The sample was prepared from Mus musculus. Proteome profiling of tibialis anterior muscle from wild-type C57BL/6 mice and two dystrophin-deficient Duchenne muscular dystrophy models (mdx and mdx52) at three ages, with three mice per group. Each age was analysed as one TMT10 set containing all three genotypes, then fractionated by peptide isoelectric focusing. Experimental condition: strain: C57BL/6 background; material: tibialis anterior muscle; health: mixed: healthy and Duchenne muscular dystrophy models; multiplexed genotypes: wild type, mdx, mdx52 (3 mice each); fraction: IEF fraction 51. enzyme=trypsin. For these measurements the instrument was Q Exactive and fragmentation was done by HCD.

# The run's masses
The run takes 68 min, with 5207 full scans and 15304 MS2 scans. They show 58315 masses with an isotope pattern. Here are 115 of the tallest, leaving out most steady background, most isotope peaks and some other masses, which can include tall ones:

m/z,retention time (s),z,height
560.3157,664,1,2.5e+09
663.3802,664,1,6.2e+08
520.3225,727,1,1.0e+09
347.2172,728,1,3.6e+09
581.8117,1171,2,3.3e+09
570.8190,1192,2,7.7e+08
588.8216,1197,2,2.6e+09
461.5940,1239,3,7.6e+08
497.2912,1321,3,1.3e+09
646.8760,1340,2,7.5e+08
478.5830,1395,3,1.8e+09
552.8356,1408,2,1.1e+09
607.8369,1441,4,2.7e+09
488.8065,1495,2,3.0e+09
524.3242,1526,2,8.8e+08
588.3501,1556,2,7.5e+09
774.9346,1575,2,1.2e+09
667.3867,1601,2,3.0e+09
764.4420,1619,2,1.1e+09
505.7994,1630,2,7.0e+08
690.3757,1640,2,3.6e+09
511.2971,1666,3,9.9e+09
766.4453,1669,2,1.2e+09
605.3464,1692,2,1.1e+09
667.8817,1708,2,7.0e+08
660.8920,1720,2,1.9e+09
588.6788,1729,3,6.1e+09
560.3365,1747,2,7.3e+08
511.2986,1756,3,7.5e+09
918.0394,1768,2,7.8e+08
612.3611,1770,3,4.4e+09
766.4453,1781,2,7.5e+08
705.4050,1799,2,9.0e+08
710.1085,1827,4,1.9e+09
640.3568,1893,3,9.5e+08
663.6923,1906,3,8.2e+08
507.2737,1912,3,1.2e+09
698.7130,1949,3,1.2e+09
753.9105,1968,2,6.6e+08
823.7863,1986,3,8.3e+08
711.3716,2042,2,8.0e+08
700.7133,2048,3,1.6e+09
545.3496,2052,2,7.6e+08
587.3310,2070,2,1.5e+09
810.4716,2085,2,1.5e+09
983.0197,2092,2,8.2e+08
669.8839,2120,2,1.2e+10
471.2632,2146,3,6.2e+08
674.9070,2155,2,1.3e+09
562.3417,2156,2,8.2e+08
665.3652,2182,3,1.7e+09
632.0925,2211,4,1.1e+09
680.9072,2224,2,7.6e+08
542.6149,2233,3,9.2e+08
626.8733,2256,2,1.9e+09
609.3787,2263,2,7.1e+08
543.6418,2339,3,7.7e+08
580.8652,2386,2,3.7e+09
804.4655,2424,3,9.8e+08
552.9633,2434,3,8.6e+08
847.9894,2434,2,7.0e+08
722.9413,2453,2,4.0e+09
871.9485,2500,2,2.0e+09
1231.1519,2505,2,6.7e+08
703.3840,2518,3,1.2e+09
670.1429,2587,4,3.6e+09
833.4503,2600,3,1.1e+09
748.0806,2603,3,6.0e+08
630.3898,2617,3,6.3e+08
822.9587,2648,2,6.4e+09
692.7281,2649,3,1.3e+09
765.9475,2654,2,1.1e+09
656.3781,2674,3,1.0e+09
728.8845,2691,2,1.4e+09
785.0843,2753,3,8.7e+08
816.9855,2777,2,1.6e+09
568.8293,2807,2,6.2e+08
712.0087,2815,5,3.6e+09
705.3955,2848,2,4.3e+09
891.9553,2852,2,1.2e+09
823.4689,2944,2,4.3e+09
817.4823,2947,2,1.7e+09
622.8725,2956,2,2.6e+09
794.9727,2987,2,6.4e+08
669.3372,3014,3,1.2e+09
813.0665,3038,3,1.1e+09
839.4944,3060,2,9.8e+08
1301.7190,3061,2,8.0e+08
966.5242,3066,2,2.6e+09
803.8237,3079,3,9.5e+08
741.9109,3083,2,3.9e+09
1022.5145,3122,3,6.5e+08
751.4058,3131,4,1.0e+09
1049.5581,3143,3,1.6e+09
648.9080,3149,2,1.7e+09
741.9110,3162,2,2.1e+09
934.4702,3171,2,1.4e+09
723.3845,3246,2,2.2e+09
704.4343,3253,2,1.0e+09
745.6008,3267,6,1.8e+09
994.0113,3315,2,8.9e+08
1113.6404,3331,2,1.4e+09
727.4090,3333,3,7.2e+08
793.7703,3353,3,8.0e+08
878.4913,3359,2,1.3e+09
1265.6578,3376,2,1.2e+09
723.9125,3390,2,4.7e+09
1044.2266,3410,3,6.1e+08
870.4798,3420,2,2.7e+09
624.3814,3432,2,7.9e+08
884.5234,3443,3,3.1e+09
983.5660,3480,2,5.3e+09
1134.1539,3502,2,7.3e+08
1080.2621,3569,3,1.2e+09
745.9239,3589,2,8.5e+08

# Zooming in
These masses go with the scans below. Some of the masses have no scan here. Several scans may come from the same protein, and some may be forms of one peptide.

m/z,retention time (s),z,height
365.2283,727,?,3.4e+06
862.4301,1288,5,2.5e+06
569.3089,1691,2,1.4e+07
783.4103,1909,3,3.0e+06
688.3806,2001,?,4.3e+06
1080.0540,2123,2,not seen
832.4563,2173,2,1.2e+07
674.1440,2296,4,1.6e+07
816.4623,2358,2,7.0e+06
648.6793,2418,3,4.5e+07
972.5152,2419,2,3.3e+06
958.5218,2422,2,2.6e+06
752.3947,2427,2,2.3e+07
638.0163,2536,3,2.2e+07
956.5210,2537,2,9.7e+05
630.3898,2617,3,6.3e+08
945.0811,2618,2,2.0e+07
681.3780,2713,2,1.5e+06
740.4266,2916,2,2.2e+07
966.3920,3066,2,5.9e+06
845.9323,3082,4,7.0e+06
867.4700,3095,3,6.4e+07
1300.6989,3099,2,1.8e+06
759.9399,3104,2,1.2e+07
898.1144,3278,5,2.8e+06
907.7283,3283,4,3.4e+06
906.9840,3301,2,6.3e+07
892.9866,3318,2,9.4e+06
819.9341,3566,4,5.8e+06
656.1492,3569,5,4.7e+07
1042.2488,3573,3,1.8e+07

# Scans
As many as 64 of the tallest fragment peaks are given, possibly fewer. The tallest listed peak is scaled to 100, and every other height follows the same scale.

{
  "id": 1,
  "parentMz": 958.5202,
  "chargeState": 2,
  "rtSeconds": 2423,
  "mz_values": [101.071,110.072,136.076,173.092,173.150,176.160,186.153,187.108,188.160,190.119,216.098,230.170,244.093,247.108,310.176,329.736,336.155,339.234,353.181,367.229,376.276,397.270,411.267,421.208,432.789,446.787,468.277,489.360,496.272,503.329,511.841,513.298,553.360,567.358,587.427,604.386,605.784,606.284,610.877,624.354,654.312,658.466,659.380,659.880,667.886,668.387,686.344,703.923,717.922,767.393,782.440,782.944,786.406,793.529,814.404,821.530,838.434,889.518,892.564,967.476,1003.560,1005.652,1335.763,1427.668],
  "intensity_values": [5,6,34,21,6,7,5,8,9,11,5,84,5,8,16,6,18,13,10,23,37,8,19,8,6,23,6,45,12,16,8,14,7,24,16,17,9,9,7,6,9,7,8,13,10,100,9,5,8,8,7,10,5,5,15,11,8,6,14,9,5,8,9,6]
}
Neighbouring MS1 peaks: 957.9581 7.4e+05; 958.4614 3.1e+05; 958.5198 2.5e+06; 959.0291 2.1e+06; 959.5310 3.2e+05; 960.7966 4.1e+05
Peak annotations: 101.071 -> immonium Q; 110.072 -> immonium H; 230.170 -> intact tag; 339.234 -> a_1; 367.229 -> b_1; 376.276 -> y_1; 468.277 -> a_2; 489.360 -> y_2; 496.272 -> b_2; 604.386 -> y_3; 686.344 -> b_3; 786.406 -> a_4; 814.404 -> b_4; 889.518 -> y_6; 1003.560 -> y_7; 1427.668 -> b_10
Possible identities:
1. (+229.16)-HEW(+3.99)QVNGLDDIK(+229.16): fairly high, 90%
From: Cofilin-2 (Cfl2, P45591)

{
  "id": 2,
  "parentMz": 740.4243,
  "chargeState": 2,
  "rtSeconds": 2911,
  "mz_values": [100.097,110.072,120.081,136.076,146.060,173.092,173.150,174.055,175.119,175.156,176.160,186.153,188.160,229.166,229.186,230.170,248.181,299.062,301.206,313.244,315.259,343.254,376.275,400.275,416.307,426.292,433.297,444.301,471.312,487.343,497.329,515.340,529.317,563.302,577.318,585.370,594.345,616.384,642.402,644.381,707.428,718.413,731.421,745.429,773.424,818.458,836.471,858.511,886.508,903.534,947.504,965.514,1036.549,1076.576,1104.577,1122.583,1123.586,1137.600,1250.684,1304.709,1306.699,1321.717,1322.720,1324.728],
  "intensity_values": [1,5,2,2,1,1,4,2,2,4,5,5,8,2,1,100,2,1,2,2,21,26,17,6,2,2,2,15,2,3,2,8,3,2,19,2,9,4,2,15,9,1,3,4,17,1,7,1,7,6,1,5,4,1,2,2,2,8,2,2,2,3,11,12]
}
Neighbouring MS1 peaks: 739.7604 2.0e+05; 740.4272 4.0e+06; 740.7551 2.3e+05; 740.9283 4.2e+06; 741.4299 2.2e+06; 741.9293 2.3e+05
Peak annotations: 173.092 -> int TA; 230.170 -> intact tag; 315.259 -> a_1; 343.254 -> b_1; 376.275 -> y_1; 416.307 -> a_2; 426.292 -> b_2-H2O; 444.301 -> b_2; 487.343 -> a_3; 497.329 -> b_3-H2O; 515.340 -> b_3; 577.318 -> y_2-NH3; 594.345 -> y_2; 616.384 -> a_4; 644.381 -> b_4; 707.428 -> y_3; 731.421 -> precursor-H2O 2+; 745.429 -> a_5; 773.424 -> b_5; 818.458 -> y_4-H2O; 836.471 -> y_4; 858.511 -> a_6; 886.508 -> b_6; 947.504 -> y_5-H2O; 965.514 -> y_5; 1036.549 -> y_6; 1076.576 -> a_7; 1104.577 -> b_7; 1137.600 -> y_7
Possible identities:
1. (+229.16)-LTAEELW(+31.99)K(+229.16): fairly high, 90%
From: Small ribosomal subunit protein uS5m (Mrps5, Q99N87)

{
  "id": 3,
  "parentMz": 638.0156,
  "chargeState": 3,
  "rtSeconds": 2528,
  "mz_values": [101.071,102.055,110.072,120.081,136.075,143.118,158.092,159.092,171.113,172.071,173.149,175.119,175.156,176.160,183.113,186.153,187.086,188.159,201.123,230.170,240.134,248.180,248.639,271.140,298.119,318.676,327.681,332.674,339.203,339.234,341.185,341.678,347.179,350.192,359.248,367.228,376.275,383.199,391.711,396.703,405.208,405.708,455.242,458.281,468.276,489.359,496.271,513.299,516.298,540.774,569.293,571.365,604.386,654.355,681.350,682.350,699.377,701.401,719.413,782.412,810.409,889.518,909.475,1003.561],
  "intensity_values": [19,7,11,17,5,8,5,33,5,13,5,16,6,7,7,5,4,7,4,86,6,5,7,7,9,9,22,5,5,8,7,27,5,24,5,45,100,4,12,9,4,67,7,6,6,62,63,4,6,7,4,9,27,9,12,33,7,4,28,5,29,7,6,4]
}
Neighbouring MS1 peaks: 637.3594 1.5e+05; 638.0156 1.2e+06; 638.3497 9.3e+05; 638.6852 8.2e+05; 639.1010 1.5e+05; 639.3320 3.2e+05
Compared with scan 1, this peptide measures about 4.00 Da lighter. Recurring here: scan 1's b_1, b_2, y_1, y_2, y_3, y_6 and y_7. Shifted by that mass: scan 1's b_3 to 682.350, b_4 to 810.409.
Peak annotations: 101.071 -> immonium Q; 102.055 -> immonium E; 110.072 -> immonium H; 143.118 -> int GL-CO; 159.092 -> immonium W; 171.113 -> int GL; 172.071 -> int NG; 230.170 -> intact tag; 248.639 -> b_2 2+; 271.140 -> int VNG; 332.674 -> b_3-H2O 2+; 339.234 -> a_1; 341.678 -> b_3 2+; 359.248 -> y_1-NH3; 367.228 -> b_1; 376.275 -> y_1; 396.703 -> b_4-H2O 2+; 405.708 -> b_4 2+; 455.242 -> b_5 2+; 468.276 -> a_2; 489.359 -> y_2; 496.271 -> b_2; 540.774 -> b_7 2+; 604.386 -> y_3; 654.355 -> a_3; 682.350 -> b_3; 701.401 -> y_4-H2O; 719.413 -> y_4; 782.412 -> a_4; 810.409 -> b_4; 889.518 -> y_6; 909.475 -> b_5; 1003.561 -> y_7
Possible identities:
1. (+229.16)-HEWQVNGLDDIK(+229.16): high, 99%
From: Cofilin-2 (Cfl2, P45591)

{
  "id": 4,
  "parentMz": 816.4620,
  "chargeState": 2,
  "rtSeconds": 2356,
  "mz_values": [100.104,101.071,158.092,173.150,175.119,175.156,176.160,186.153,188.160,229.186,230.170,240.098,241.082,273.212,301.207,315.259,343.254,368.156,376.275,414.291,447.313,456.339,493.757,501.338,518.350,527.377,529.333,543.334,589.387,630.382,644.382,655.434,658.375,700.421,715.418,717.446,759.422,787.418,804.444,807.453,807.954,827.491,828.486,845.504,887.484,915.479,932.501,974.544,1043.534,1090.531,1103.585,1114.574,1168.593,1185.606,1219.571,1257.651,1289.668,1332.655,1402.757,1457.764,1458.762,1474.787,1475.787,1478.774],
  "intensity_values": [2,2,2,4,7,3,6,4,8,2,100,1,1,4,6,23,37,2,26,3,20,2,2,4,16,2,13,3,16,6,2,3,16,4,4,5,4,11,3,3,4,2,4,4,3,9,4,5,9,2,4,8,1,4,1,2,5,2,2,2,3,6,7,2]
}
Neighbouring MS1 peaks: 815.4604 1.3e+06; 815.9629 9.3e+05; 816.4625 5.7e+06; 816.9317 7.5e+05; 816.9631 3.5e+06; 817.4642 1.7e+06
Peak annotations: 101.071 -> immonium Q; 230.170 -> intact tag; 315.259 -> a_1; 343.254 -> b_1; 376.275 -> y_1; 447.313 -> y_2; 501.338 -> a_2; 518.350 -> y_3; 529.333 -> b_2; 589.387 -> y_4; 630.382 -> a_3; 658.375 -> b_3; 700.421 -> y_5-NH3; 717.446 -> y_5; 759.422 -> a_4; 787.418 -> b_4; 807.453 -> precursor-H2O 2+; 807.954 -> precursor-NH3 2+; 845.504 -> y_6; 887.484 -> a_5; 915.479 -> b_5; 974.544 -> y_7; 1043.534 -> b_6; 1103.585 -> y_8; 1114.574 -> b_7; 1168.593 -> b_8-NH3; 1185.606 -> b_8; 1289.668 -> y_9
Possible identities:
1. (+229.16)-LWEEQQAAAK(+229.16): high, 99%
From: Glucosidase 2 subunit beta (Prkcsh, O08795)

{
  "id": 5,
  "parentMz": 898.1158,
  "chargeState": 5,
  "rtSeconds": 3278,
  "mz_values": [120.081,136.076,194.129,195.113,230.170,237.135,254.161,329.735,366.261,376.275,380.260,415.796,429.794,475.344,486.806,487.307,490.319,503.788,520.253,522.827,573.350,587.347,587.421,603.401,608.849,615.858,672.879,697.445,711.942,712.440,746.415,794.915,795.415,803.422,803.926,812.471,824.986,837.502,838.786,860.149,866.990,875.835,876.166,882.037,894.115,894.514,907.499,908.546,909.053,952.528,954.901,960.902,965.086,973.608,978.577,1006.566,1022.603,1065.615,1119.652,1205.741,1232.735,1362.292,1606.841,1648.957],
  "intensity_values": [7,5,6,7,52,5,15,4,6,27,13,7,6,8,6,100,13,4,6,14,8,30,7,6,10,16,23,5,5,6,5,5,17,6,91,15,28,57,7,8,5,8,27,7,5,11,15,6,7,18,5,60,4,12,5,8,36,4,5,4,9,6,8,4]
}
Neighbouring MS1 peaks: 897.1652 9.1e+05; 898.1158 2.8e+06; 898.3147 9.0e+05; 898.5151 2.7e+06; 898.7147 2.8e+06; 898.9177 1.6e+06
Peak annotations: 120.081 -> immonium F; 230.170 -> intact tag; 254.161 -> int PR; 329.735 -> b_2 2+; 376.275 -> y_1; 380.260 -> b_3 2+; 429.794 -> b_4 2+; 487.307 -> b_5 2+; 490.319 -> y_2; 522.827 -> b_6 2+; 587.347 -> b_7 2+; 587.421 -> b_1; 603.401 -> y_3; 615.858 -> b_8 2+; 672.879 -> b_9 2+; 697.445 -> int IPEK(+229.16); 711.942 -> y_8 2+; 712.440 -> y_8 2+ isotope; 746.415 -> b_10 2+; 794.915 -> b_11-H2O 2+; 795.415 -> b_11-NH3 2+; 803.926 -> b_11 2+; 812.471 -> int PEK(+229.16)LD; 824.986 -> y_10 2+; 837.502 -> y_5; 894.514 -> precursor-H2O 5+; 952.528 -> y_6; 960.902 -> y_21 3+; 973.608 -> b_5; 1065.615 -> y_7; 1606.841 -> b_11; 1648.957 -> y_10
Possible identities:
1. (+229.16)-K(+229.16)ATVDAEGNFDPRPVETLNVIIPEK(+229.16)LDSFINK(+229.16): high, 99%
From: Ryanodine receptor 1 (Ryr1, E9PZQ0)

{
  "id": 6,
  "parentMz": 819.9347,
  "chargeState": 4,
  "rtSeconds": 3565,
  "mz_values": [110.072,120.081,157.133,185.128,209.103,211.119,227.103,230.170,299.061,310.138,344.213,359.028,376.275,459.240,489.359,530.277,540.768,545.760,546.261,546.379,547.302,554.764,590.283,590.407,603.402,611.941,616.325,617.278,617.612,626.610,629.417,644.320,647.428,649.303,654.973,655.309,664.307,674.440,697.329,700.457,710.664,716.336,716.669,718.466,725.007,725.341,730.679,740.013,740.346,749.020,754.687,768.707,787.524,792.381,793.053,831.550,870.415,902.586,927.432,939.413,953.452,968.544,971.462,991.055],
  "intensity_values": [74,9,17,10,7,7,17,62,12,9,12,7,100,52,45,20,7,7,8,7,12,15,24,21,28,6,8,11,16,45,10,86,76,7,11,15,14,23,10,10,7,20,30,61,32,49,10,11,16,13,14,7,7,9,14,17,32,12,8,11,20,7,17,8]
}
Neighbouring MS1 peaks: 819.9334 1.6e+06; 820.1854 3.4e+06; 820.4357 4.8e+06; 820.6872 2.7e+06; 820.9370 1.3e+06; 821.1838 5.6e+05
Peak annotations: 110.072 -> immonium H; 120.081 -> immonium F; 157.133 -> int AL-CO; 185.128 -> int AL; 209.103 -> int HA; 227.103 -> int PE; 230.170 -> intact tag; 344.213 -> b_1; 376.275 -> y_1; 459.240 -> b_2; 489.359 -> y_2; 530.277 -> b_3; 545.760 -> b_8-H2O 2+; 546.261 -> b_8-H2O 2+ isotope; 554.764 -> b_8 2+; 590.283 -> b_9 2+; 590.407 -> y_3; 616.325 -> a_4; 629.417 -> y_4-H2O; 644.320 -> b_4; 647.428 -> y_4; 655.309 -> b_10-NH3 2+; 700.457 -> y_12 2+; 718.466 -> y_5; 831.550 -> y_6; 870.415 -> b_6; 902.586 -> y_7; 939.413 -> b_15 2+; 953.452 -> b_7-H2O; 971.462 -> b_7
Possible identities:
1. (+229.16)-NDANPETHAFVTSPEIVTALAIAGTLK(+229.16), carrying a calcium ion in place of two protons (+37.947 Da) at an undetermined site: fairly high, 90%
From: Aconitate hydratase, mitochondrial (Aco2, Q99KI0)

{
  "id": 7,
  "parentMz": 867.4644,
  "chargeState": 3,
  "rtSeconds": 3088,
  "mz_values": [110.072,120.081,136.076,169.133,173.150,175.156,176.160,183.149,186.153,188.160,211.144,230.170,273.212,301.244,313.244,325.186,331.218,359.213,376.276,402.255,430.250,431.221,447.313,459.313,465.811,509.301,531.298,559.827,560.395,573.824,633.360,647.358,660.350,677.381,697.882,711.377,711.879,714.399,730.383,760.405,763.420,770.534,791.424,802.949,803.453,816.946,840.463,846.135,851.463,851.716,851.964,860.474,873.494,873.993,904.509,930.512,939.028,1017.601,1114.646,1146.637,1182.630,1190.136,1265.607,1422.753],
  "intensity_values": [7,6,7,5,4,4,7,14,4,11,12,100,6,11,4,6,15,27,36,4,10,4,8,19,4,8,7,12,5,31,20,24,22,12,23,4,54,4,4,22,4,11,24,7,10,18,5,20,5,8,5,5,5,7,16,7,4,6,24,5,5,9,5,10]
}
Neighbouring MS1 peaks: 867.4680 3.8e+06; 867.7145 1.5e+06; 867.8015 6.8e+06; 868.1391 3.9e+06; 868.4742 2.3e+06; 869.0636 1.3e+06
Peak annotations: 120.081 -> immonium F; 230.170 -> intact tag; 331.218 -> a_1; 359.213 -> b_1; 376.276 -> y_1; 402.255 -> a_2; 430.250 -> b_2; 459.313 -> y_2-CH4SO; 509.301 -> b_5 2+; 531.298 -> b_3; 573.824 -> b_6 2+; 647.358 -> b_7 2+; 677.381 -> y_3-CH4SO; 711.879 -> b_8 2+; 760.405 -> b_9 2+; 763.420 -> int EK(+229.16)EF; 791.424 -> y_4-CH4SO; 816.946 -> b_10 2+; 846.135 -> precursor-CH4SO 3+; 873.494 -> b_11 2+; 873.993 -> b_11 2+ isotope; 904.509 -> y_5-CH4SO; 930.512 -> b_12 2+; 1017.601 -> b_5; 1114.646 -> y_7-CH4SO; 1146.637 -> b_6; 1422.753 -> b_8
Possible identities:
1. (+229.16)-EATEK(+229.16)EFEPLLNW(+31.99)M(+15.99)K(+229.16): fairly high, 90%
From: Endoplasmin (Hsp90b1, P08113)

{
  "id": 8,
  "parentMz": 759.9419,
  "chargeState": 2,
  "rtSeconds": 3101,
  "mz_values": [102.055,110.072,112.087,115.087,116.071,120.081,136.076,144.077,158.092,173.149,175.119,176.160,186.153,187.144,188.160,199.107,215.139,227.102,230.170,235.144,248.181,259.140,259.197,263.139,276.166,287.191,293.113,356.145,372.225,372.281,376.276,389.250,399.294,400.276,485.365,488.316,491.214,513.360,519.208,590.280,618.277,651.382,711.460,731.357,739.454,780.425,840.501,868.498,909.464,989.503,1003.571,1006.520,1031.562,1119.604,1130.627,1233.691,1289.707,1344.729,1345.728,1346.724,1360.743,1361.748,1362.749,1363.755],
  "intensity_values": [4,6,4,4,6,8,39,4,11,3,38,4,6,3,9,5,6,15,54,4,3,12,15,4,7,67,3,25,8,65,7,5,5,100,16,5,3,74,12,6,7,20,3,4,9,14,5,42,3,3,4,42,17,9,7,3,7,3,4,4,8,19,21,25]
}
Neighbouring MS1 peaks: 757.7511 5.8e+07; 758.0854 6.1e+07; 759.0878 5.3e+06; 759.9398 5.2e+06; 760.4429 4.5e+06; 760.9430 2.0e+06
Peak annotations: 102.055 -> immonium E; 112.087 -> immonium R-NH3; 136.076 -> immonium Y; 158.092 -> y_1-NH3; 175.119 -> y_1; 187.144 -> int LT-CO; 199.107 -> int PE-CO; 215.139 -> int LT; 227.102 -> int PE; 230.170 -> intact tag; 235.144 -> int YV-CO; 259.140 -> y_2-NH3; 259.197 -> a_1; 263.139 -> int YV; 276.166 -> y_2; 287.191 -> b_1; 293.113 -> int EY; 356.145 -> int PEE; 372.225 -> y_3-NH3; 372.281 -> a_2; 389.250 -> y_3; 400.276 -> b_2; 485.365 -> a_3; 488.316 -> y_4; 513.360 -> b_3; 519.208 -> int PEEY; 618.277 -> int PEEYV; 651.382 -> y_5; 711.460 -> a_5; 731.357 -> int PEEYVL; 739.454 -> b_5; 780.425 -> y_6; 840.501 -> a_6; 868.498 -> b_6; 909.464 -> y_7; 1003.571 -> a_7; 1006.520 -> y_8; 1031.562 -> b_7; 1119.604 -> y_9; 1130.627 -> b_8
Possible identities:
1. (+229.16)-GIIPEEYVLTR: high, 99%
From: ATP-sensitive inward rectifier potassium channel 11 (Kcnj11, Q61743)

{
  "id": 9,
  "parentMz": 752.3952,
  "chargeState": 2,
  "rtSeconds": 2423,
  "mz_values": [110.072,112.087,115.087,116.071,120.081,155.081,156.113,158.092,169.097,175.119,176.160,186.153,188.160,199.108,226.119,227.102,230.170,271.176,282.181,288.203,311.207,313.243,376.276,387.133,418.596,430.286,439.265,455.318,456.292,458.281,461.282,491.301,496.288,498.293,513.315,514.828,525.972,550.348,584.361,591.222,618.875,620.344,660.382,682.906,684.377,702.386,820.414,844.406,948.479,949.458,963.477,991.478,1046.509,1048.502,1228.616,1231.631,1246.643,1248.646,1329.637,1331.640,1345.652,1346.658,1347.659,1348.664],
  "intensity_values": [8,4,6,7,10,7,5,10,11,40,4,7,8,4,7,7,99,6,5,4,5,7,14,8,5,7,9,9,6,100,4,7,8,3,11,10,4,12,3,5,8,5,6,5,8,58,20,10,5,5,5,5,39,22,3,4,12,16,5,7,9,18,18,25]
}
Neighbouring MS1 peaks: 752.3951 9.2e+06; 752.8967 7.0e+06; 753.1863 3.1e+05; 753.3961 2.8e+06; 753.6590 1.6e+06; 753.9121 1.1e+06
Peak annotations: 112.087 -> immonium R-NH3; 120.081 -> immonium F; 155.081 -> int GP; 158.092 -> y_1-NH3; 169.097 -> int PA; 175.119 -> y_1; 199.108 -> int PE-CO; 226.119 -> int GPA; 227.102 -> int PE; 230.170 -> intact tag; 271.176 -> y_2-NH3; 282.181 -> int PAL; 288.203 -> y_2; 387.133 -> int PEC(+57.02); 430.286 -> a_1; 439.265 -> y_4-NH3; 456.292 -> y_4; 458.281 -> b_1; 496.288 -> y_5-NH3; 513.315 -> y_5; 591.222 -> int PEC(+57.02)FG; 660.382 -> y_6; 684.377 -> b_3; 820.414 -> y_7; 844.406 -> b_4; 949.458 -> y_8; 963.477 -> a_5; 991.478 -> b_5; 1046.509 -> y_9; 1048.502 -> b_6
Possible identities:
1. (+229.16)-K(+100.02)PEC(+57.02)FGPALR: fairly high, 90%
From: Ryanodine receptor 1 (Ryr1, E9PZQ0)

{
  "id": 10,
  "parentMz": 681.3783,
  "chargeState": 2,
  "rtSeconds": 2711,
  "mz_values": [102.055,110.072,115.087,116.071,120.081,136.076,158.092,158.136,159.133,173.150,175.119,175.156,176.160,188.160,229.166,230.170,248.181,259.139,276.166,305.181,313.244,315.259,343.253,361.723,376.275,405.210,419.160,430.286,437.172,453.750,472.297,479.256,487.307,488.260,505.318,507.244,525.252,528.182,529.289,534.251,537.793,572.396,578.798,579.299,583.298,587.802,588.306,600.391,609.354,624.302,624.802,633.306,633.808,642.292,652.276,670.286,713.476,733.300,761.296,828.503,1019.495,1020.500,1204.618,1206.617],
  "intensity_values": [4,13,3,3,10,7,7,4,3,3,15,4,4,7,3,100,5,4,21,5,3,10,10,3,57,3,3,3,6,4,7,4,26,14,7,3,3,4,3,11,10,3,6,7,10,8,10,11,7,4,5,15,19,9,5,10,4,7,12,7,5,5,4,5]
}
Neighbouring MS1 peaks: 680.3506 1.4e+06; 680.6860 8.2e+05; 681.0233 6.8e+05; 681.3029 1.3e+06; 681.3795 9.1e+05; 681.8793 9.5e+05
Peak annotations: 102.055 -> immonium E; 158.092 -> y_1-NH3; 175.119 -> y_1; 230.170 -> intact tag; 259.139 -> y_2-NH3; 276.166 -> y_2; 315.259 -> a_1; 343.253 -> b_1; 405.210 -> y_3; 430.286 -> b_2; 487.307 -> b_3; 534.251 -> y_4; 572.396 -> a_4; 600.391 -> b_4; 713.476 -> b_5; 828.503 -> b_6; 1019.495 -> y_9; 1020.500 -> y_9 isotope
Possible identities:
1. (+229.16)-ISGLIDEETR: medium, 75%
2. another sequence or form: very low, 25%

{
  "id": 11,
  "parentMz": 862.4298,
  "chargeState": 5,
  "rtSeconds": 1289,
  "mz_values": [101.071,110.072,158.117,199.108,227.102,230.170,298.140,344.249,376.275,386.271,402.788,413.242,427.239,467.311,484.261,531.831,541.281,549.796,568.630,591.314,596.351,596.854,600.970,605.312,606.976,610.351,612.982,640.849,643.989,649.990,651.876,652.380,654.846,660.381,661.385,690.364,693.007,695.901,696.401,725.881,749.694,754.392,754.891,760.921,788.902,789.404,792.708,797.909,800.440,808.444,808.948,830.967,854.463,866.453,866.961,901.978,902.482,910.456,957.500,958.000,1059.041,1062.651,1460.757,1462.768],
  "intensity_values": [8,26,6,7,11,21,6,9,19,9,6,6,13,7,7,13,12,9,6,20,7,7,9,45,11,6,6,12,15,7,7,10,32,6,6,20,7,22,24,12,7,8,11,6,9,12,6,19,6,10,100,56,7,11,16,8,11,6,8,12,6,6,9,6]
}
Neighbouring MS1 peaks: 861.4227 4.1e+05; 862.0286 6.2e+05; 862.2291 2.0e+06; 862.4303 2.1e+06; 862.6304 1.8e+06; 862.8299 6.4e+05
Peak annotations: 101.071 -> immonium Q; 110.072 -> immonium H; 199.108 -> int PE-CO; 227.102 -> int PE; 230.170 -> intact tag; 298.140 -> int PEA; 376.275 -> y_1; 386.271 -> b_1; 402.788 -> y_3 2+; 427.239 -> b_6 2+; 467.311 -> y_4 2+; 484.261 -> b_7 2+; 531.831 -> y_5 2+; 541.281 -> b_8 2+; 596.351 -> y_6 2+; 596.854 -> y_6 2+ isotope; 605.312 -> b_9 2+; 606.976 -> b_16 3+; 610.351 -> b_4-NH3; 654.846 -> b_10 2+; 660.381 -> y_7 2+; 690.364 -> b_11 2+; 695.901 -> y_8 2+; 696.401 -> y_8 2+ isotope; 725.881 -> b_12 2+; 749.694 -> b_20 3+; 754.392 -> b_13 2+; 754.891 -> b_13 2+ isotope; 788.902 -> b_14-H2O 2+; 789.404 -> b_14-H2O 2+ isotope; 792.708 -> b_21 3+; 797.909 -> b_14 2+; 800.440 -> y_10-NH3 2+; 808.948 -> y_10 2+; 901.978 -> y_12 2+; 902.482 -> y_12 2+ isotope; 957.500 -> y_13-NH3 2+; 958.000 -> y_13-NH3 2+ isotope; 1059.041 -> y_15 2+; 1062.651 -> y_5
Possible identities:
1. (+229.16)-RPSGPENNQVAAGSHSQENGEQADPEAQEEEAK(+229.16)K(+229.16) selected as M+2: medium, 70%
2. (+229.16)-RPSGPENNQVAAGSHSQEN(+0.98)GEQADPEAQEEEAK(+229.16)K(+229.16) selected as M+1: very low, 25%
Deamidation and a 13C precursor both add about 1 Da.
From: Prolyl 3-hydroxylase OGFOD1 (Ogfod1, Q3U0K8)

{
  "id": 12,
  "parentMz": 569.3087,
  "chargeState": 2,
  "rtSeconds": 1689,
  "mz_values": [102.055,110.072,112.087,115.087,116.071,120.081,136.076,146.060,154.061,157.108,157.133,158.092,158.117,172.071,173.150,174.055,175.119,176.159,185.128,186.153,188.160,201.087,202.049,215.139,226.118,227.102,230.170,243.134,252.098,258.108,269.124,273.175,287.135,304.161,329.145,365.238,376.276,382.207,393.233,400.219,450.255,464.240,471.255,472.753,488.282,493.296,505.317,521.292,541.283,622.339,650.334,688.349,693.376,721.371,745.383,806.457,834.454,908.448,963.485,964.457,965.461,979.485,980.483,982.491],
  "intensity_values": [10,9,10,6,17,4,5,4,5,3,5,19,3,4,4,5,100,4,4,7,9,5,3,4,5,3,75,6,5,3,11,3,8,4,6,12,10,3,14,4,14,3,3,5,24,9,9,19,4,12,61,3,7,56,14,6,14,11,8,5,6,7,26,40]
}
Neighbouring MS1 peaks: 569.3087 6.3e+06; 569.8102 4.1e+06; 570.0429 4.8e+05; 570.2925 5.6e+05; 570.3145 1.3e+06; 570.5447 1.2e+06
Peak annotations: 102.055 -> immonium E; 112.087 -> immonium R-NH3; 136.076 -> immonium Y; 157.108 -> y_1-H2O; 157.133 -> int AL-CO; 158.092 -> y_1-NH3; 175.119 -> y_1; 185.128 -> int AL; 201.087 -> int AE; 215.139 -> int LE-CO; 230.170 -> intact tag; 243.134 -> int LE; 258.108 -> int GAE; 287.135 -> y_2-NH3; 304.161 -> y_2; 329.145 -> int GAEA; 365.238 -> a_1; 393.233 -> b_1; 400.219 -> y_3-NH3; 450.255 -> b_2; 471.255 -> y_4-NH3; 488.282 -> y_4; 493.296 -> a_3; 521.292 -> b_3; 622.339 -> a_4; 650.334 -> b_4; 693.376 -> a_5; 721.371 -> b_5; 745.383 -> y_7; 806.457 -> a_6; 834.454 -> b_6
Possible identities:
1. (+229.16)-YGAEALER: high, 99%
From: Hemoglobin subunit alpha (Hba, P01942) (or a close relative)

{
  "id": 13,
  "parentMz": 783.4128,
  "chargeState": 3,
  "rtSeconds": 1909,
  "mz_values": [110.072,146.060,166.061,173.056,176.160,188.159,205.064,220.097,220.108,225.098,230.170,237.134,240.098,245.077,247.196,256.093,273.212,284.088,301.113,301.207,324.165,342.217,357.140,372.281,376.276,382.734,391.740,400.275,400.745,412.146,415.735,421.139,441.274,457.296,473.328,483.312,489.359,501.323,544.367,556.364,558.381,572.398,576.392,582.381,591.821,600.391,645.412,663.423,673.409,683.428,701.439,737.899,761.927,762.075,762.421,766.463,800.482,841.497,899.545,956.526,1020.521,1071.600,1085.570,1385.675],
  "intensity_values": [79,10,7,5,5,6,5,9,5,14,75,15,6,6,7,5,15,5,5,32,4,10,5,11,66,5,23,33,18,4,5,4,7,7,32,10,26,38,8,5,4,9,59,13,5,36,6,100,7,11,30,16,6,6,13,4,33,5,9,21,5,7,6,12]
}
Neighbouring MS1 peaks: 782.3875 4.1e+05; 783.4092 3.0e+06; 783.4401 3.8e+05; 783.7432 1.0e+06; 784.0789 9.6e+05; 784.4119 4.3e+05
Peak annotations: 110.072 -> immonium H; 173.056 -> int GD; 205.064 -> int M(+15.99)G; 225.098 -> int HS; 230.170 -> intact tag; 237.134 -> int VH; 245.077 -> int DE; 273.212 -> a_1; 301.113 -> int QGN(+0.98); 301.207 -> b_1; 324.165 -> int VHS; 372.281 -> a_2; 376.276 -> y_1; 391.740 -> y_5-H2O 2+; 400.275 -> b_2; 400.745 -> y_5 2+; 421.139 -> int TM(+15.99)GD; 441.274 -> y_6-H2O 2+; 473.328 -> a_3; 483.312 -> b_3-H2O; 489.359 -> y_2; 501.323 -> b_3; 558.381 -> y_3-H2O; 572.398 -> a_4; 576.392 -> y_3; 582.381 -> b_4-H2O; 591.821 -> y_9-NH3 2+; 600.391 -> b_4; 645.412 -> y_4-H2O; 663.423 -> y_4; 683.428 -> b_5-H2O; 701.439 -> b_5; 762.075 -> precursor-CH4SO 3+; 800.482 -> y_5; 841.497 -> b_7-CH4SO; 899.545 -> y_6; 956.526 -> b_8-CH4SO; 1020.521 -> b_8; 1071.600 -> y_8; 1085.570 -> b_9-CH4SO; 1385.675 -> b_12-CH4SO
Possible identities:
1. (+229.16)-AVTVTM(+15.99)GDEQGN(+0.98)VHSSLK(+229.16): fairly high, 90%
From: Ryanodine receptor 1 (Ryr1, E9PZQ0)

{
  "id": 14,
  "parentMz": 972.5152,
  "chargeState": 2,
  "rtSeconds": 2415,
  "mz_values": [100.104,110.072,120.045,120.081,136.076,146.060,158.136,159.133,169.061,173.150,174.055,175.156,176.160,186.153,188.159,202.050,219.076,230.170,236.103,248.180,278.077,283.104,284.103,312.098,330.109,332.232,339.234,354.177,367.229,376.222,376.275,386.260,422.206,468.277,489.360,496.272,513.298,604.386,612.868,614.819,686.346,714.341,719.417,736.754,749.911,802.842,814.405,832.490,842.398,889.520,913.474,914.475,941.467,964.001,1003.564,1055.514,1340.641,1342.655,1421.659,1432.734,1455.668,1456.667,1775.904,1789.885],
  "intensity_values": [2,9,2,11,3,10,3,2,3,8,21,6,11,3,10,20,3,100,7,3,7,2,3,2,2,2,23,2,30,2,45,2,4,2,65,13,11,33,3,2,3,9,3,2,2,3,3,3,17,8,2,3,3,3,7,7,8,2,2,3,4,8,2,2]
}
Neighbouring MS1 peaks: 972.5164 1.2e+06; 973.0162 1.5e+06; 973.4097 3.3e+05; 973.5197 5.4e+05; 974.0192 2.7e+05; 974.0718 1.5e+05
Relative to scan 3, this peptide measures about 31.99 Da heavier. Shared peaks include that scan's b_1, b_2, y_1, y_2, y_3, y_4, y_6 and y_7. Moved by the same mass: scan 3's b_3 to 714.341, b_4 to 842.398, b_5 to 941.467.
Peak annotations: 110.072 -> immonium H; 230.170 -> intact tag; 339.234 -> a_1; 367.229 -> b_1; 376.275 -> y_1; 468.277 -> a_2; 489.360 -> y_2; 496.272 -> b_2; 604.386 -> y_3; 686.346 -> a_3; 714.341 -> b_3; 719.417 -> y_4; 814.405 -> a_4; 832.490 -> y_5; 842.398 -> b_4; 889.520 -> y_6; 913.474 -> a_5; 914.475 -> a_5 isotope; 941.467 -> b_5; 964.001 -> precursor-NH3 2+; 1003.564 -> y_7; 1055.514 -> b_6; 1340.641 -> b_9; 1455.668 -> b_10
Possible identities:
1. (+229.16)-HEW(+31.99)QVNGLDDIK(+229.16): fairly high, 90%
From: Cofilin-2 (Cfl2, P45591)

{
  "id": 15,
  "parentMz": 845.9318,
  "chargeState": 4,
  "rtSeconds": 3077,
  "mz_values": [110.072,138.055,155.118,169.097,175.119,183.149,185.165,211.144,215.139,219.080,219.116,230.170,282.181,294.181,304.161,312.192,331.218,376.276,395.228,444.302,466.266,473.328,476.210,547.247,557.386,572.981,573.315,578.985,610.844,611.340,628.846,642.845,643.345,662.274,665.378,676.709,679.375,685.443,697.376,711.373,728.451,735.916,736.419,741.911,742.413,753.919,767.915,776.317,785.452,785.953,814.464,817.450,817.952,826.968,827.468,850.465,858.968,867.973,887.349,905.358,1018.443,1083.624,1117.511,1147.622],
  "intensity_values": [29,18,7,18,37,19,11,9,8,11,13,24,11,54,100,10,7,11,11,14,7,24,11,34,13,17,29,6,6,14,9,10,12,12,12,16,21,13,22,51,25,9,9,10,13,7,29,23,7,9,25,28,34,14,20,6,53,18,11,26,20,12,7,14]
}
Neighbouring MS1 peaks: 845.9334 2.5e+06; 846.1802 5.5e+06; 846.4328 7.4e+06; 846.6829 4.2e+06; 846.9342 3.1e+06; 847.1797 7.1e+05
Peak annotations: 110.072 -> immonium H; 175.119 -> y_1; 183.149 -> int PL-CO; 211.144 -> int PL; 215.139 -> int LT; 219.080 -> int AM(+15.99); 230.170 -> intact tag; 294.181 -> int TPL-H2O; 304.161 -> y_2; 312.192 -> int TPL; 331.218 -> b_1; 444.302 -> b_2; 476.210 -> y_4; 547.247 -> y_5; 557.386 -> b_3; 578.985 -> b_13 3+; 611.340 -> b_14 3+; 642.845 -> b_9 2+; 643.345 -> b_9 2+ isotope; 662.274 -> y_6; 685.443 -> b_4; 711.373 -> b_10 2+; 767.915 -> b_11 2+; 776.317 -> y_7; 814.464 -> b_5-H2O; 817.450 -> b_12 2+; 817.952 -> b_12 2+ isotope; 858.968 -> b_13-H2O 2+; 867.973 -> b_13 2+; 887.349 -> y_8-H2O; 905.358 -> y_8; 1018.443 -> y_9; 1083.624 -> b_8-CH4SO; 1117.511 -> y_10; 1147.622 -> b_8
Possible identities:
1. (+229.16)-TILQM(+15.99)SLDHHIVTPLTAM(+15.99)VIENDAGDER: high, 99%
From: Inter-alpha-trypsin inhibitor heavy chain H2 (Itih2, Q61703)

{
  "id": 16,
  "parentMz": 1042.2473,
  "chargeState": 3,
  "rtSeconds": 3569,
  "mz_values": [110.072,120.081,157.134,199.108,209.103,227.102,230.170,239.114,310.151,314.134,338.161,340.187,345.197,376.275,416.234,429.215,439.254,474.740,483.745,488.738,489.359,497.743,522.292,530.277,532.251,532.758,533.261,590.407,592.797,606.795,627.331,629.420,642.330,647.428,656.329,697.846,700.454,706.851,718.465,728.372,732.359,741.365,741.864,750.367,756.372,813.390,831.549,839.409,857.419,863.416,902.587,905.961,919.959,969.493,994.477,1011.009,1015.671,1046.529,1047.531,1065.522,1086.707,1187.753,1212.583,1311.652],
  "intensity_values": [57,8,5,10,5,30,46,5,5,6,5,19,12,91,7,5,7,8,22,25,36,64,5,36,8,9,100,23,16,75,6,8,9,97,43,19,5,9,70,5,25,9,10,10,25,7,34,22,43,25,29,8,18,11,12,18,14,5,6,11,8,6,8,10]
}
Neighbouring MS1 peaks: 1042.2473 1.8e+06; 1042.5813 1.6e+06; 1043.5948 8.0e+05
Relative to scan 6, this peptide measures about 151.99 Da lighter. Recurring here: scan 6's y_1, y_2, y_3, y_4, y_5, y_6, y_7 and y_12 2+. Shifted by that mass, divided by the ion's charge: that scan's b_15 2+ to 863.416 (b_14 2+ here).
Peak annotations: 110.072 -> immonium H; 120.081 -> immonium F; 199.108 -> int PE-CO; 209.103 -> int HA; 227.102 -> int PE; 230.170 -> intact tag; 239.114 -> int TH; 310.151 -> int THA; 314.134 -> int SPE; 340.187 -> int PEI; 345.197 -> b_1; 376.275 -> y_1; 416.234 -> b_2; 439.254 -> int PEIV; 488.738 -> b_7-H2O 2+; 489.359 -> y_2; 497.743 -> b_7 2+; 530.277 -> b_3; 533.261 -> b_8 2+; 590.407 -> y_3; 606.795 -> b_9 2+; 627.331 -> b_4; 629.420 -> y_4-H2O; 647.428 -> y_4; 656.329 -> b_10 2+; 697.846 -> b_11-H2O 2+; 700.454 -> y_12 2+; 706.851 -> b_11 2+; 718.465 -> y_5; 728.372 -> a_5; 741.365 -> b_12-H2O 2+; 741.864 -> b_12-H2O 2+ isotope; 750.367 -> b_12 2+; 756.372 -> b_5; 831.549 -> y_6; 839.409 -> b_6-H2O; 857.419 -> b_6; 863.416 -> b_14 2+; 902.587 -> y_7; 919.959 -> b_15 2+; 969.493 -> b_16 2+; 994.477 -> b_7; 1011.009 -> b_17-H2O 2+; 1015.671 -> y_8; 1046.529 -> b_18-H2O 2+; 1065.522 -> b_8; 1086.707 -> y_9; 1187.753 -> y_10; 1212.583 -> b_9; 1311.652 -> b_10
Possible identities:
1. (+229.16)-DANPETHAFVTSPEIVTALAIAGTLK(+229.16): high, 99%
From: Aconitate hydratase, mitochondrial (Aco2, Q99KI0)

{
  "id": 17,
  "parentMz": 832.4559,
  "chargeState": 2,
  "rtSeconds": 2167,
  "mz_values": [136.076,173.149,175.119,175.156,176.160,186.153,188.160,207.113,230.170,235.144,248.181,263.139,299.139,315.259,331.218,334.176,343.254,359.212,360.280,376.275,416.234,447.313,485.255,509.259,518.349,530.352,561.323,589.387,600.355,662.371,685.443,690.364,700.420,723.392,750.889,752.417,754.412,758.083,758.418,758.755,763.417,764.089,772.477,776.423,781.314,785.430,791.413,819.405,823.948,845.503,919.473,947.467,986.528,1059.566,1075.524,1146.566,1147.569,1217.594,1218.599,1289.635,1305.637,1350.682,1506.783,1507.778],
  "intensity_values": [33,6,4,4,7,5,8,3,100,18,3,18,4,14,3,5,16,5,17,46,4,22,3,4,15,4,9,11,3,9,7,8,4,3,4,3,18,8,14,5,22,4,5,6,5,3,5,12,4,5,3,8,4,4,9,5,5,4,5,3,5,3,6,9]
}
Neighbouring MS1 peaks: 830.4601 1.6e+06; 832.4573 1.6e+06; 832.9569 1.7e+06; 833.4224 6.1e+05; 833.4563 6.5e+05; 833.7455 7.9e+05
Against scan 4, the neutral mass is about 31.99 Da heavier. Recurring here: that scan's b_1, y_1, y_2, y_3, y_4 and y_6. Moved by the same mass: that scan's b_2 to 561.323, b_3 to 690.364, b_4 to 819.405, b_5 to 947.467, b_6 to 1075.524.
Peak annotations: 230.170 -> intact tag; 315.259 -> a_1; 343.254 -> b_1; 376.275 -> y_1; 447.313 -> y_2; 518.349 -> y_3; 561.323 -> b_2; 589.387 -> y_4; 662.371 -> a_3; 690.364 -> b_3; 700.420 -> y_5-NH3; 791.413 -> a_4; 819.405 -> b_4; 823.948 -> precursor-NH3 2+; 845.503 -> y_6; 919.473 -> a_5; 947.467 -> b_5; 1075.524 -> b_6; 1146.566 -> b_7; 1147.569 -> b_7 isotope; 1217.594 -> b_8; 1218.599 -> b_8 isotope
Possible identities:
1. (+229.16)-LW(+31.99)EEQQAAAK(+229.16): fairly high, 90%
From: Glucosidase 2 subunit beta (Prkcsh, O08795)

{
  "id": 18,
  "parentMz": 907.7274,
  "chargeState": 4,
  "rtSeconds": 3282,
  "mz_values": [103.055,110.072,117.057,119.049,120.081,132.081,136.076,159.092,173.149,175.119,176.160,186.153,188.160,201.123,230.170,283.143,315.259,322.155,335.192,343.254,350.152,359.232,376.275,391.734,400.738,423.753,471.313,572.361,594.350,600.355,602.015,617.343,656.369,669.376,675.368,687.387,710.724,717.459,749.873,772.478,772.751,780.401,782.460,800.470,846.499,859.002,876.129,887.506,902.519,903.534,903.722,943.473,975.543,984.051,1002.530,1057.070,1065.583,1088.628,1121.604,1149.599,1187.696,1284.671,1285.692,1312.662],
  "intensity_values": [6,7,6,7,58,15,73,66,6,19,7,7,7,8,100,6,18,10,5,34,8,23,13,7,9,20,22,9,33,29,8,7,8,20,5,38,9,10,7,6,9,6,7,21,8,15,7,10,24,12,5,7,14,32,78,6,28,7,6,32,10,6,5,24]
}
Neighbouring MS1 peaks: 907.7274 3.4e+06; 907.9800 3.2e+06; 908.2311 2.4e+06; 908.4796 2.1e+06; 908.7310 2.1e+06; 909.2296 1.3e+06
Peak annotations: 120.081 -> immonium F; 136.076 -> immonium Y; 159.092 -> immonium W; 175.119 -> y_1; 201.123 -> int SI; 230.170 -> intact tag; 315.259 -> a_1; 322.155 -> int YW-CO; 343.254 -> b_1; 350.152 -> int YW; 359.232 -> y_4 2+; 423.753 -> y_5 2+; 471.313 -> b_2; 572.361 -> a_3; 594.350 -> y_8 2+; 600.355 -> b_3; 602.015 -> y_12 3+; 617.343 -> int SGK(+229.16)D; 656.369 -> y_13 3+; 669.376 -> b_4-H2O; 687.387 -> b_4; 710.724 -> y_14 3+; 717.459 -> y_4; 772.478 -> a_5; 772.751 -> y_15 3+; 782.460 -> b_5-H2O; 800.470 -> b_5; 846.499 -> y_5; 859.002 -> y_11 2+; 876.129 -> y_17 3+; 887.506 -> b_6; 902.519 -> y_12 2+; 943.473 -> y_19 3+; 975.543 -> y_6; 984.051 -> y_13 2+; 1002.530 -> b_7; 1057.070 -> y_14-NH3 2+; 1065.583 -> y_14 2+; 1088.628 -> y_7; 1121.604 -> a_8; 1149.599 -> b_8; 1187.696 -> y_8; 1284.671 -> a_9; 1285.692 -> y_9-NH3; 1312.662 -> b_9
Possible identities:
1. (+229.16)-LQESISDFYWYYSGK(+229.16)DVIEEQGK(+229.16)R: high, 99%
From: Ryanodine receptor 1 (Ryr1, E9PZQ0)

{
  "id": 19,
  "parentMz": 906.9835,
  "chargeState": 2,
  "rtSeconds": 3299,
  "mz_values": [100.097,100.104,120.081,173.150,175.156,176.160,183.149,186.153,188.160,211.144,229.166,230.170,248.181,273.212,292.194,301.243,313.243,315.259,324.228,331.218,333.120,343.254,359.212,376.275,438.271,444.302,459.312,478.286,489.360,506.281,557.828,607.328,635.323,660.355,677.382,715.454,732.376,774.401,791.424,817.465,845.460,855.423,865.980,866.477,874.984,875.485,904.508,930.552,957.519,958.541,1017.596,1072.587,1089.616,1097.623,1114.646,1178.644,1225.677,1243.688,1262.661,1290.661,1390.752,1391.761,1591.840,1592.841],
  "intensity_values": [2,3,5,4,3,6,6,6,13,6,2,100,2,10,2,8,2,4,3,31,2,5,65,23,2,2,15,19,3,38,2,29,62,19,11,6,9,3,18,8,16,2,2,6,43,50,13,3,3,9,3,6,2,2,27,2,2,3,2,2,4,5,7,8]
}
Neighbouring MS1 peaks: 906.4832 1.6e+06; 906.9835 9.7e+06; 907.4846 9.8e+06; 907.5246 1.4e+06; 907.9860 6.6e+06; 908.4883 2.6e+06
Against scan 7, this peptide measures about 787.42 Da lighter. The peaks in common include scan 7's b_1 and y_1. Shifted by that mass: scan 7's b_8 to 635.323 (b_3 here).
Peak annotations: 120.081 -> immonium F; 183.149 -> int PL-CO; 211.144 -> int PL; 230.170 -> intact tag; 324.228 -> int PLL; 331.218 -> a_1; 333.120 -> int NW(+31.99); 359.212 -> b_1; 376.275 -> y_1; 438.271 -> int PLLN; 459.312 -> y_2-CH4SO; 478.286 -> a_2; 506.281 -> b_2; 607.328 -> a_3; 635.323 -> b_3; 677.382 -> y_3-CH4SO; 732.376 -> b_4; 791.424 -> y_4-CH4SO; 817.465 -> a_5; 845.460 -> b_5; 855.423 -> y_4; 874.984 -> precursor-CH4SO 2+; 875.485 -> precursor-CH4SO 2+ isotope; 904.508 -> y_5-CH4SO; 930.552 -> a_6; 958.541 -> b_6; 1017.596 -> y_6-CH4SO; 1072.587 -> b_7; 1114.646 -> y_7-CH4SO; 1178.644 -> y_7; 1243.688 -> y_8-CH4SO; 1262.661 -> a_8; 1290.661 -> b_8; 1390.752 -> y_9-CH4SO; 1391.761 -> y_9-CH4SO isotope
Possible identities:
1. (+229.16)-EFEPLLNW(+31.99)M(+15.99)K(+229.16): fairly high, 90%
From: Endoplasmin (Hsp90b1, P08113)

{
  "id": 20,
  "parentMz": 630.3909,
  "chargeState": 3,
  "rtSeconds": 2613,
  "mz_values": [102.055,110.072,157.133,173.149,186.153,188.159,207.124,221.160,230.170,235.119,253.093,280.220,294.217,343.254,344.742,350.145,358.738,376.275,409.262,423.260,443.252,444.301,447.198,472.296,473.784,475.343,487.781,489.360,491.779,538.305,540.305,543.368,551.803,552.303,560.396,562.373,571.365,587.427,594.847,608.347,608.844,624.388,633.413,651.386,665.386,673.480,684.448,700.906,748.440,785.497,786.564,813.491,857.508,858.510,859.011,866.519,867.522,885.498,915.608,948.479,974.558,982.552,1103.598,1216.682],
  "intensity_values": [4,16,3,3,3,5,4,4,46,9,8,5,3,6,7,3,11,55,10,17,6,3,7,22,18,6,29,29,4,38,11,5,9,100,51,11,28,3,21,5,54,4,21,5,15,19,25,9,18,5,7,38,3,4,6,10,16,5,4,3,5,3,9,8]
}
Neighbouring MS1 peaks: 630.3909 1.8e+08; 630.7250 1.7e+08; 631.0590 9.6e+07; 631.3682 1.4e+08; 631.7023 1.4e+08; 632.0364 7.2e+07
Peak annotations: 102.055 -> immonium E; 230.170 -> intact tag; 294.217 -> b_1 2+; 358.738 -> b_2 2+; 376.275 -> y_1; 423.260 -> b_3 2+; 487.781 -> b_4 2+; 489.360 -> y_2; 543.368 -> y_3-NH3; 552.303 -> b_5 2+; 560.396 -> y_3; 587.427 -> b_1; 608.844 -> b_6 2+; 624.388 -> precursor-H2O 3+; 665.386 -> b_7 2+; 673.480 -> y_4; 700.906 -> b_8 2+; 748.440 -> b_9-H2O 2+; 786.564 -> y_5; 915.608 -> y_6; 974.558 -> b_4; 1103.598 -> b_5; 1216.682 -> b_6
Possible identities:
1. (+229.16)-K(+229.16)EEEELIALK(+229.16): high, 99%
From: Troponin T, fast skeletal muscle (Tnnt3, Q9QZ47) (or a close relative)

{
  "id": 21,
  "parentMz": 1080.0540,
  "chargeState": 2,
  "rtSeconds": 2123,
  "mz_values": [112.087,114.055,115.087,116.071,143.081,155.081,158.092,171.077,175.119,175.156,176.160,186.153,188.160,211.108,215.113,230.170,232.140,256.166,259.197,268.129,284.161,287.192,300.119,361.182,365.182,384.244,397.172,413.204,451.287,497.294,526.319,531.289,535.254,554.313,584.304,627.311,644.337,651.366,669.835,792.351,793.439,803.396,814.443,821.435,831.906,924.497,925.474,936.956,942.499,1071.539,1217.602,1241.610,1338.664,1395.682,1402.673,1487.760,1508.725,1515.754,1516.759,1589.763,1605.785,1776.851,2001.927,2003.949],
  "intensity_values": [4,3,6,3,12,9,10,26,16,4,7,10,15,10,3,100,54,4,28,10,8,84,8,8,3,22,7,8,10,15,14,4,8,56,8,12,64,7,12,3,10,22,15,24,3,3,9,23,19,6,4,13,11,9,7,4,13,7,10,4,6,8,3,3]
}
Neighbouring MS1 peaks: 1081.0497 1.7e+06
Peak annotations: 112.087 -> immonium R-NH3; 143.081 -> int P(+15.99)G-CO; 155.081 -> int GP; 158.092 -> y_1-NH3; 171.077 -> int P(+15.99)G; 175.119 -> y_1; 211.108 -> int PP(+15.99); 215.113 -> y_2-NH3; 230.170 -> intact tag; 232.140 -> y_2; 259.197 -> a_1; 268.129 -> int PP(+15.99)G; 284.161 -> int GLP(+15.99); 287.192 -> b_1; 300.119 -> int P(+15.99)GE; 361.182 -> y_3; 365.182 -> int PP(+15.99)GP; 384.244 -> b_2; 397.172 -> int PP(+15.99)GE; 413.204 -> int P(+15.99)GIE; 497.294 -> b_3; 526.319 -> a_4; 531.289 -> y_5; 535.254 -> int PP(+15.99)GPP(+15.99)G; 554.313 -> b_4; 627.311 -> y_6-NH3; 644.337 -> y_6; 651.366 -> b_5; 669.835 -> y_13 2+; 793.439 -> a_7; 803.396 -> y_16 2+; 814.443 -> y_8; 821.435 -> b_7; 831.906 -> y_17 2+; 924.497 -> y_9-H2O; 925.474 -> y_9-NH3; 936.956 -> y_19 2+; 942.499 -> y_9; 1071.539 -> y_10; 1217.602 -> b_11; 1241.610 -> y_12; 1338.664 -> y_13; 1395.682 -> y_14; 1402.673 -> b_13; 1487.760 -> a_14; 1508.725 -> y_15; 1515.754 -> b_14; 1516.759 -> b_14 isotope; 1605.785 -> y_16
Possible identities:
1. (+229.16)-GPP(+15.99)GPP(+15.99)GPP(+15.99)GEQGLP(+15.99)GIEGR: medium, 75%
2. another sequence or form: very low, 25%
From: Collagen type V alpha 3 chain (Col5a3, Q9JLI2), if the peptide is right

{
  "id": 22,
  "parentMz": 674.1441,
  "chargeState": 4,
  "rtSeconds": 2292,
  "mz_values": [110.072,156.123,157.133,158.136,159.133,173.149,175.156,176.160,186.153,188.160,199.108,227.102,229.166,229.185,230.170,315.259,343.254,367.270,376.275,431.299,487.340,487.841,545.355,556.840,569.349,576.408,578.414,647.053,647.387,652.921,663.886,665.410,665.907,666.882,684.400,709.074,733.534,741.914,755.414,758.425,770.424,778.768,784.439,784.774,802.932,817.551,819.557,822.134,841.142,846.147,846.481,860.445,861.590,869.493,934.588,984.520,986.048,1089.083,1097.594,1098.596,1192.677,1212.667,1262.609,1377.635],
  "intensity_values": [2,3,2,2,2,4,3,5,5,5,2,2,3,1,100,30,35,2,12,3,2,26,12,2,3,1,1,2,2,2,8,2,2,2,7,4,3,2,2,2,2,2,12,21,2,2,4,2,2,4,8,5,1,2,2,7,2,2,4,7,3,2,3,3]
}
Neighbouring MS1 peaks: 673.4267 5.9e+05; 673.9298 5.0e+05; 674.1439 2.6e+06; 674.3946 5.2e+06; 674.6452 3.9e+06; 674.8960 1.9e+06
Peak annotations: no ion series assigned
Possible identities: unassigned

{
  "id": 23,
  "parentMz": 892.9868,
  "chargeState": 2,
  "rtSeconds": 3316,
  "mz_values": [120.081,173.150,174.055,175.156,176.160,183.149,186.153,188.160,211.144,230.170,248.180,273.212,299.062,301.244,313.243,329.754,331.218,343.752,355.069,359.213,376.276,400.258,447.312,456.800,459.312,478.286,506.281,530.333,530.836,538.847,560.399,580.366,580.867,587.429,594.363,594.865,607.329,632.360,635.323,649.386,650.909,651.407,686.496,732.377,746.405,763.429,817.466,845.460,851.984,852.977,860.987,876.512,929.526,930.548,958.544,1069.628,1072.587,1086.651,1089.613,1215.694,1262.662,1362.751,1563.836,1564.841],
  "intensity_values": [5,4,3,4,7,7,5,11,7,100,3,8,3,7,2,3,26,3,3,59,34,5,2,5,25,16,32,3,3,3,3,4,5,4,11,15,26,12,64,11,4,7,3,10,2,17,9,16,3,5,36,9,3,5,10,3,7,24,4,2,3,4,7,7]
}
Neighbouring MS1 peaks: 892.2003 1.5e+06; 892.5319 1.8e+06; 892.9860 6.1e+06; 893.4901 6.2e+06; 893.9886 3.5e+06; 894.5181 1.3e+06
Relative to scan 19, the neutral mass is about 27.99 Da lighter. Recurring here: scan 19's b_1, b_2, b_3, b_4, b_5, b_6, b_7 and y_1. Shifted by that mass: scan 19's b_8 to 1262.662.
Peak annotations: 120.081 -> immonium F; 183.149 -> int PL-CO; 211.144 -> int PL; 230.170 -> intact tag; 331.218 -> a_1; 359.213 -> b_1; 376.276 -> y_1; 459.312 -> y_2-CH4SO; 478.286 -> a_2; 506.281 -> b_2; 607.329 -> a_3; 635.323 -> b_3; 649.386 -> y_3-CH4SO; 732.377 -> b_4; 763.429 -> y_4-CH4SO; 817.466 -> a_5; 845.460 -> b_5; 860.987 -> precursor-CH4SO 2+; 876.512 -> y_5-CH4SO; 930.548 -> a_6; 958.544 -> b_6; 1072.587 -> b_7; 1086.651 -> y_7-CH4SO; 1215.694 -> y_8-CH4SO; 1262.662 -> b_8
Possible identities:
1. (+229.16)-EFEPLLNW(+3.99)M(+15.99)K(+229.16): fairly high, 90%
From: Endoplasmin (Hsp90b1, P08113)

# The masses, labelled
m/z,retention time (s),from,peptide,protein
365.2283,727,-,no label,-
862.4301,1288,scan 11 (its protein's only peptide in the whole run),(+229.16)-RPSGPENNQVAAGSHSQENGEQADPEAQEEEAK(+229.16)K(+229.16) selected as M+2 (uncertain),Ogfod1 (rests on one peptide)
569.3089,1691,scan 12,(+229.16)-YGAEALER,Hba (or a close relative)
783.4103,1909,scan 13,(+229.16)-AVTVTM(+15.99)GDEQGN(+0.98)VHSSLK(+229.16),Ryr1
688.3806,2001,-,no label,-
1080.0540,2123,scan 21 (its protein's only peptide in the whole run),(+229.16)-GPP(+15.99)GPP(+15.99)GPP(+15.99)GEQGLP(+15.99)GIEGR (uncertain),"Col5a3, if the peptide is right (rests on one peptide)"
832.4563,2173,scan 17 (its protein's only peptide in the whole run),(+229.16)-LW(+31.99)EEQQAAAK(+229.16),Prkcsh (rests on one peptide)
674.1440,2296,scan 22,no label,-
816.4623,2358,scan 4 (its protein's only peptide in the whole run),(+229.16)-LWEEQQAAAK(+229.16),Prkcsh (rests on one peptide)
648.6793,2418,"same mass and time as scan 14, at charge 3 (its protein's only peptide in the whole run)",(+229.16)-HEW(+31.99)QVNGLDDIK(+229.16),Cfl2 (rests on one peptide)
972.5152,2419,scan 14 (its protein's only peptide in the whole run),(+229.16)-HEW(+31.99)QVNGLDDIK(+229.16),Cfl2 (rests on one peptide)
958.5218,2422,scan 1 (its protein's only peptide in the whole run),(+229.16)-HEW(+3.99)QVNGLDDIK(+229.16),Cfl2 (rests on one peptide)
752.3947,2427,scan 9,(+229.16)-K(+100.02)PEC(+57.02)FGPALR,Ryr1
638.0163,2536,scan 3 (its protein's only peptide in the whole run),(+229.16)-HEWQVNGLDDIK(+229.16),Cfl2 (rests on one peptide)
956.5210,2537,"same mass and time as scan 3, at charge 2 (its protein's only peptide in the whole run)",(+229.16)-HEWQVNGLDDIK(+229.16),Cfl2 (rests on one peptide)
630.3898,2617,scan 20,(+229.16)-K(+229.16)EEEELIALK(+229.16),Tnnt3 (or a close relative)
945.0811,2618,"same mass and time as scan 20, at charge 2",(+229.16)-K(+229.16)EEEELIALK(+229.16),Tnnt3 (or a close relative)
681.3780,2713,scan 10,(+229.16)-ISGLIDEETR (uncertain),-
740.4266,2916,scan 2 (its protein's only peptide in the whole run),(+229.16)-LTAEELW(+31.99)K(+229.16),Mrps5 (rests on one peptide)
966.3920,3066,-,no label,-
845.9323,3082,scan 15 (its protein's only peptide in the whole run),(+229.16)-TILQM(+15.99)SLDHHIVTPLTAM(+15.99)VIENDAGDER,Itih2 (rests on one peptide)
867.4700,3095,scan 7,(+229.16)-EATEK(+229.16)EFEPLLNW(+31.99)M(+15.99)K(+229.16),Hsp90b1
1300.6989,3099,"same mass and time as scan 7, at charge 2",(+229.16)-EATEK(+229.16)EFEPLLNW(+31.99)M(+15.99)K(+229.16),Hsp90b1
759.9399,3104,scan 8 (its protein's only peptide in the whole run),(+229.16)-GIIPEEYVLTR,Kcnj11 (rests on one peptide)
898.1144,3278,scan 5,(+229.16)-K(+229.16)ATVDAEGNFDPRPVETLNVIIPEK(+229.16)LDSFINK(+229.16),Ryr1
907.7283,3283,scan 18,(+229.16)-LQESISDFYWYYSGK(+229.16)DVIEEQGK(+229.16)R,Ryr1
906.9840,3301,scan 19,(+229.16)-EFEPLLNW(+31.99)M(+15.99)K(+229.16),Hsp90b1
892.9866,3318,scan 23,(+229.16)-EFEPLLNW(+3.99)M(+15.99)K(+229.16),Hsp90b1
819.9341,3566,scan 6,(+229.16)-NDANPETHAFVTSPEIVTALAIAGTLK(+229.16) with a calcium ion in place of two protons (+37.947 Da); the site is not settled,Aco2
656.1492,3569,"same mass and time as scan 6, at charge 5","(+229.16)-NDANPETHAFVTSPEIVTALAIAGTLK(+229.16), carrying a calcium ion in place of two protons (+37.947 Da) at an undetermined site",Aco2
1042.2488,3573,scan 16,(+229.16)-DANPETHAFVTSPEIVTALAIAGTLK(+229.16),Aco2

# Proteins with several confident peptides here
- Scans 5, 9, 13 and 18: 4 peptides of Ryanodine receptor 1 (Ryr1, E9PZQ0). These scans cover residues 1472-1489, 2361-2370, 2727-2758 and 3929-3952 of its 5035 residues.
- Scans 6 and 16: 2 peptides of Aconitate hydratase, mitochondrial (Aco2, Q99KI0). These scans cover residues 480-506 of its 780 residues.
- Scans 7, 19 and 23: 2 peptides of Endoplasmin (Hsp90b1, P08113). These scans cover residues 609-623 of its 802 residues.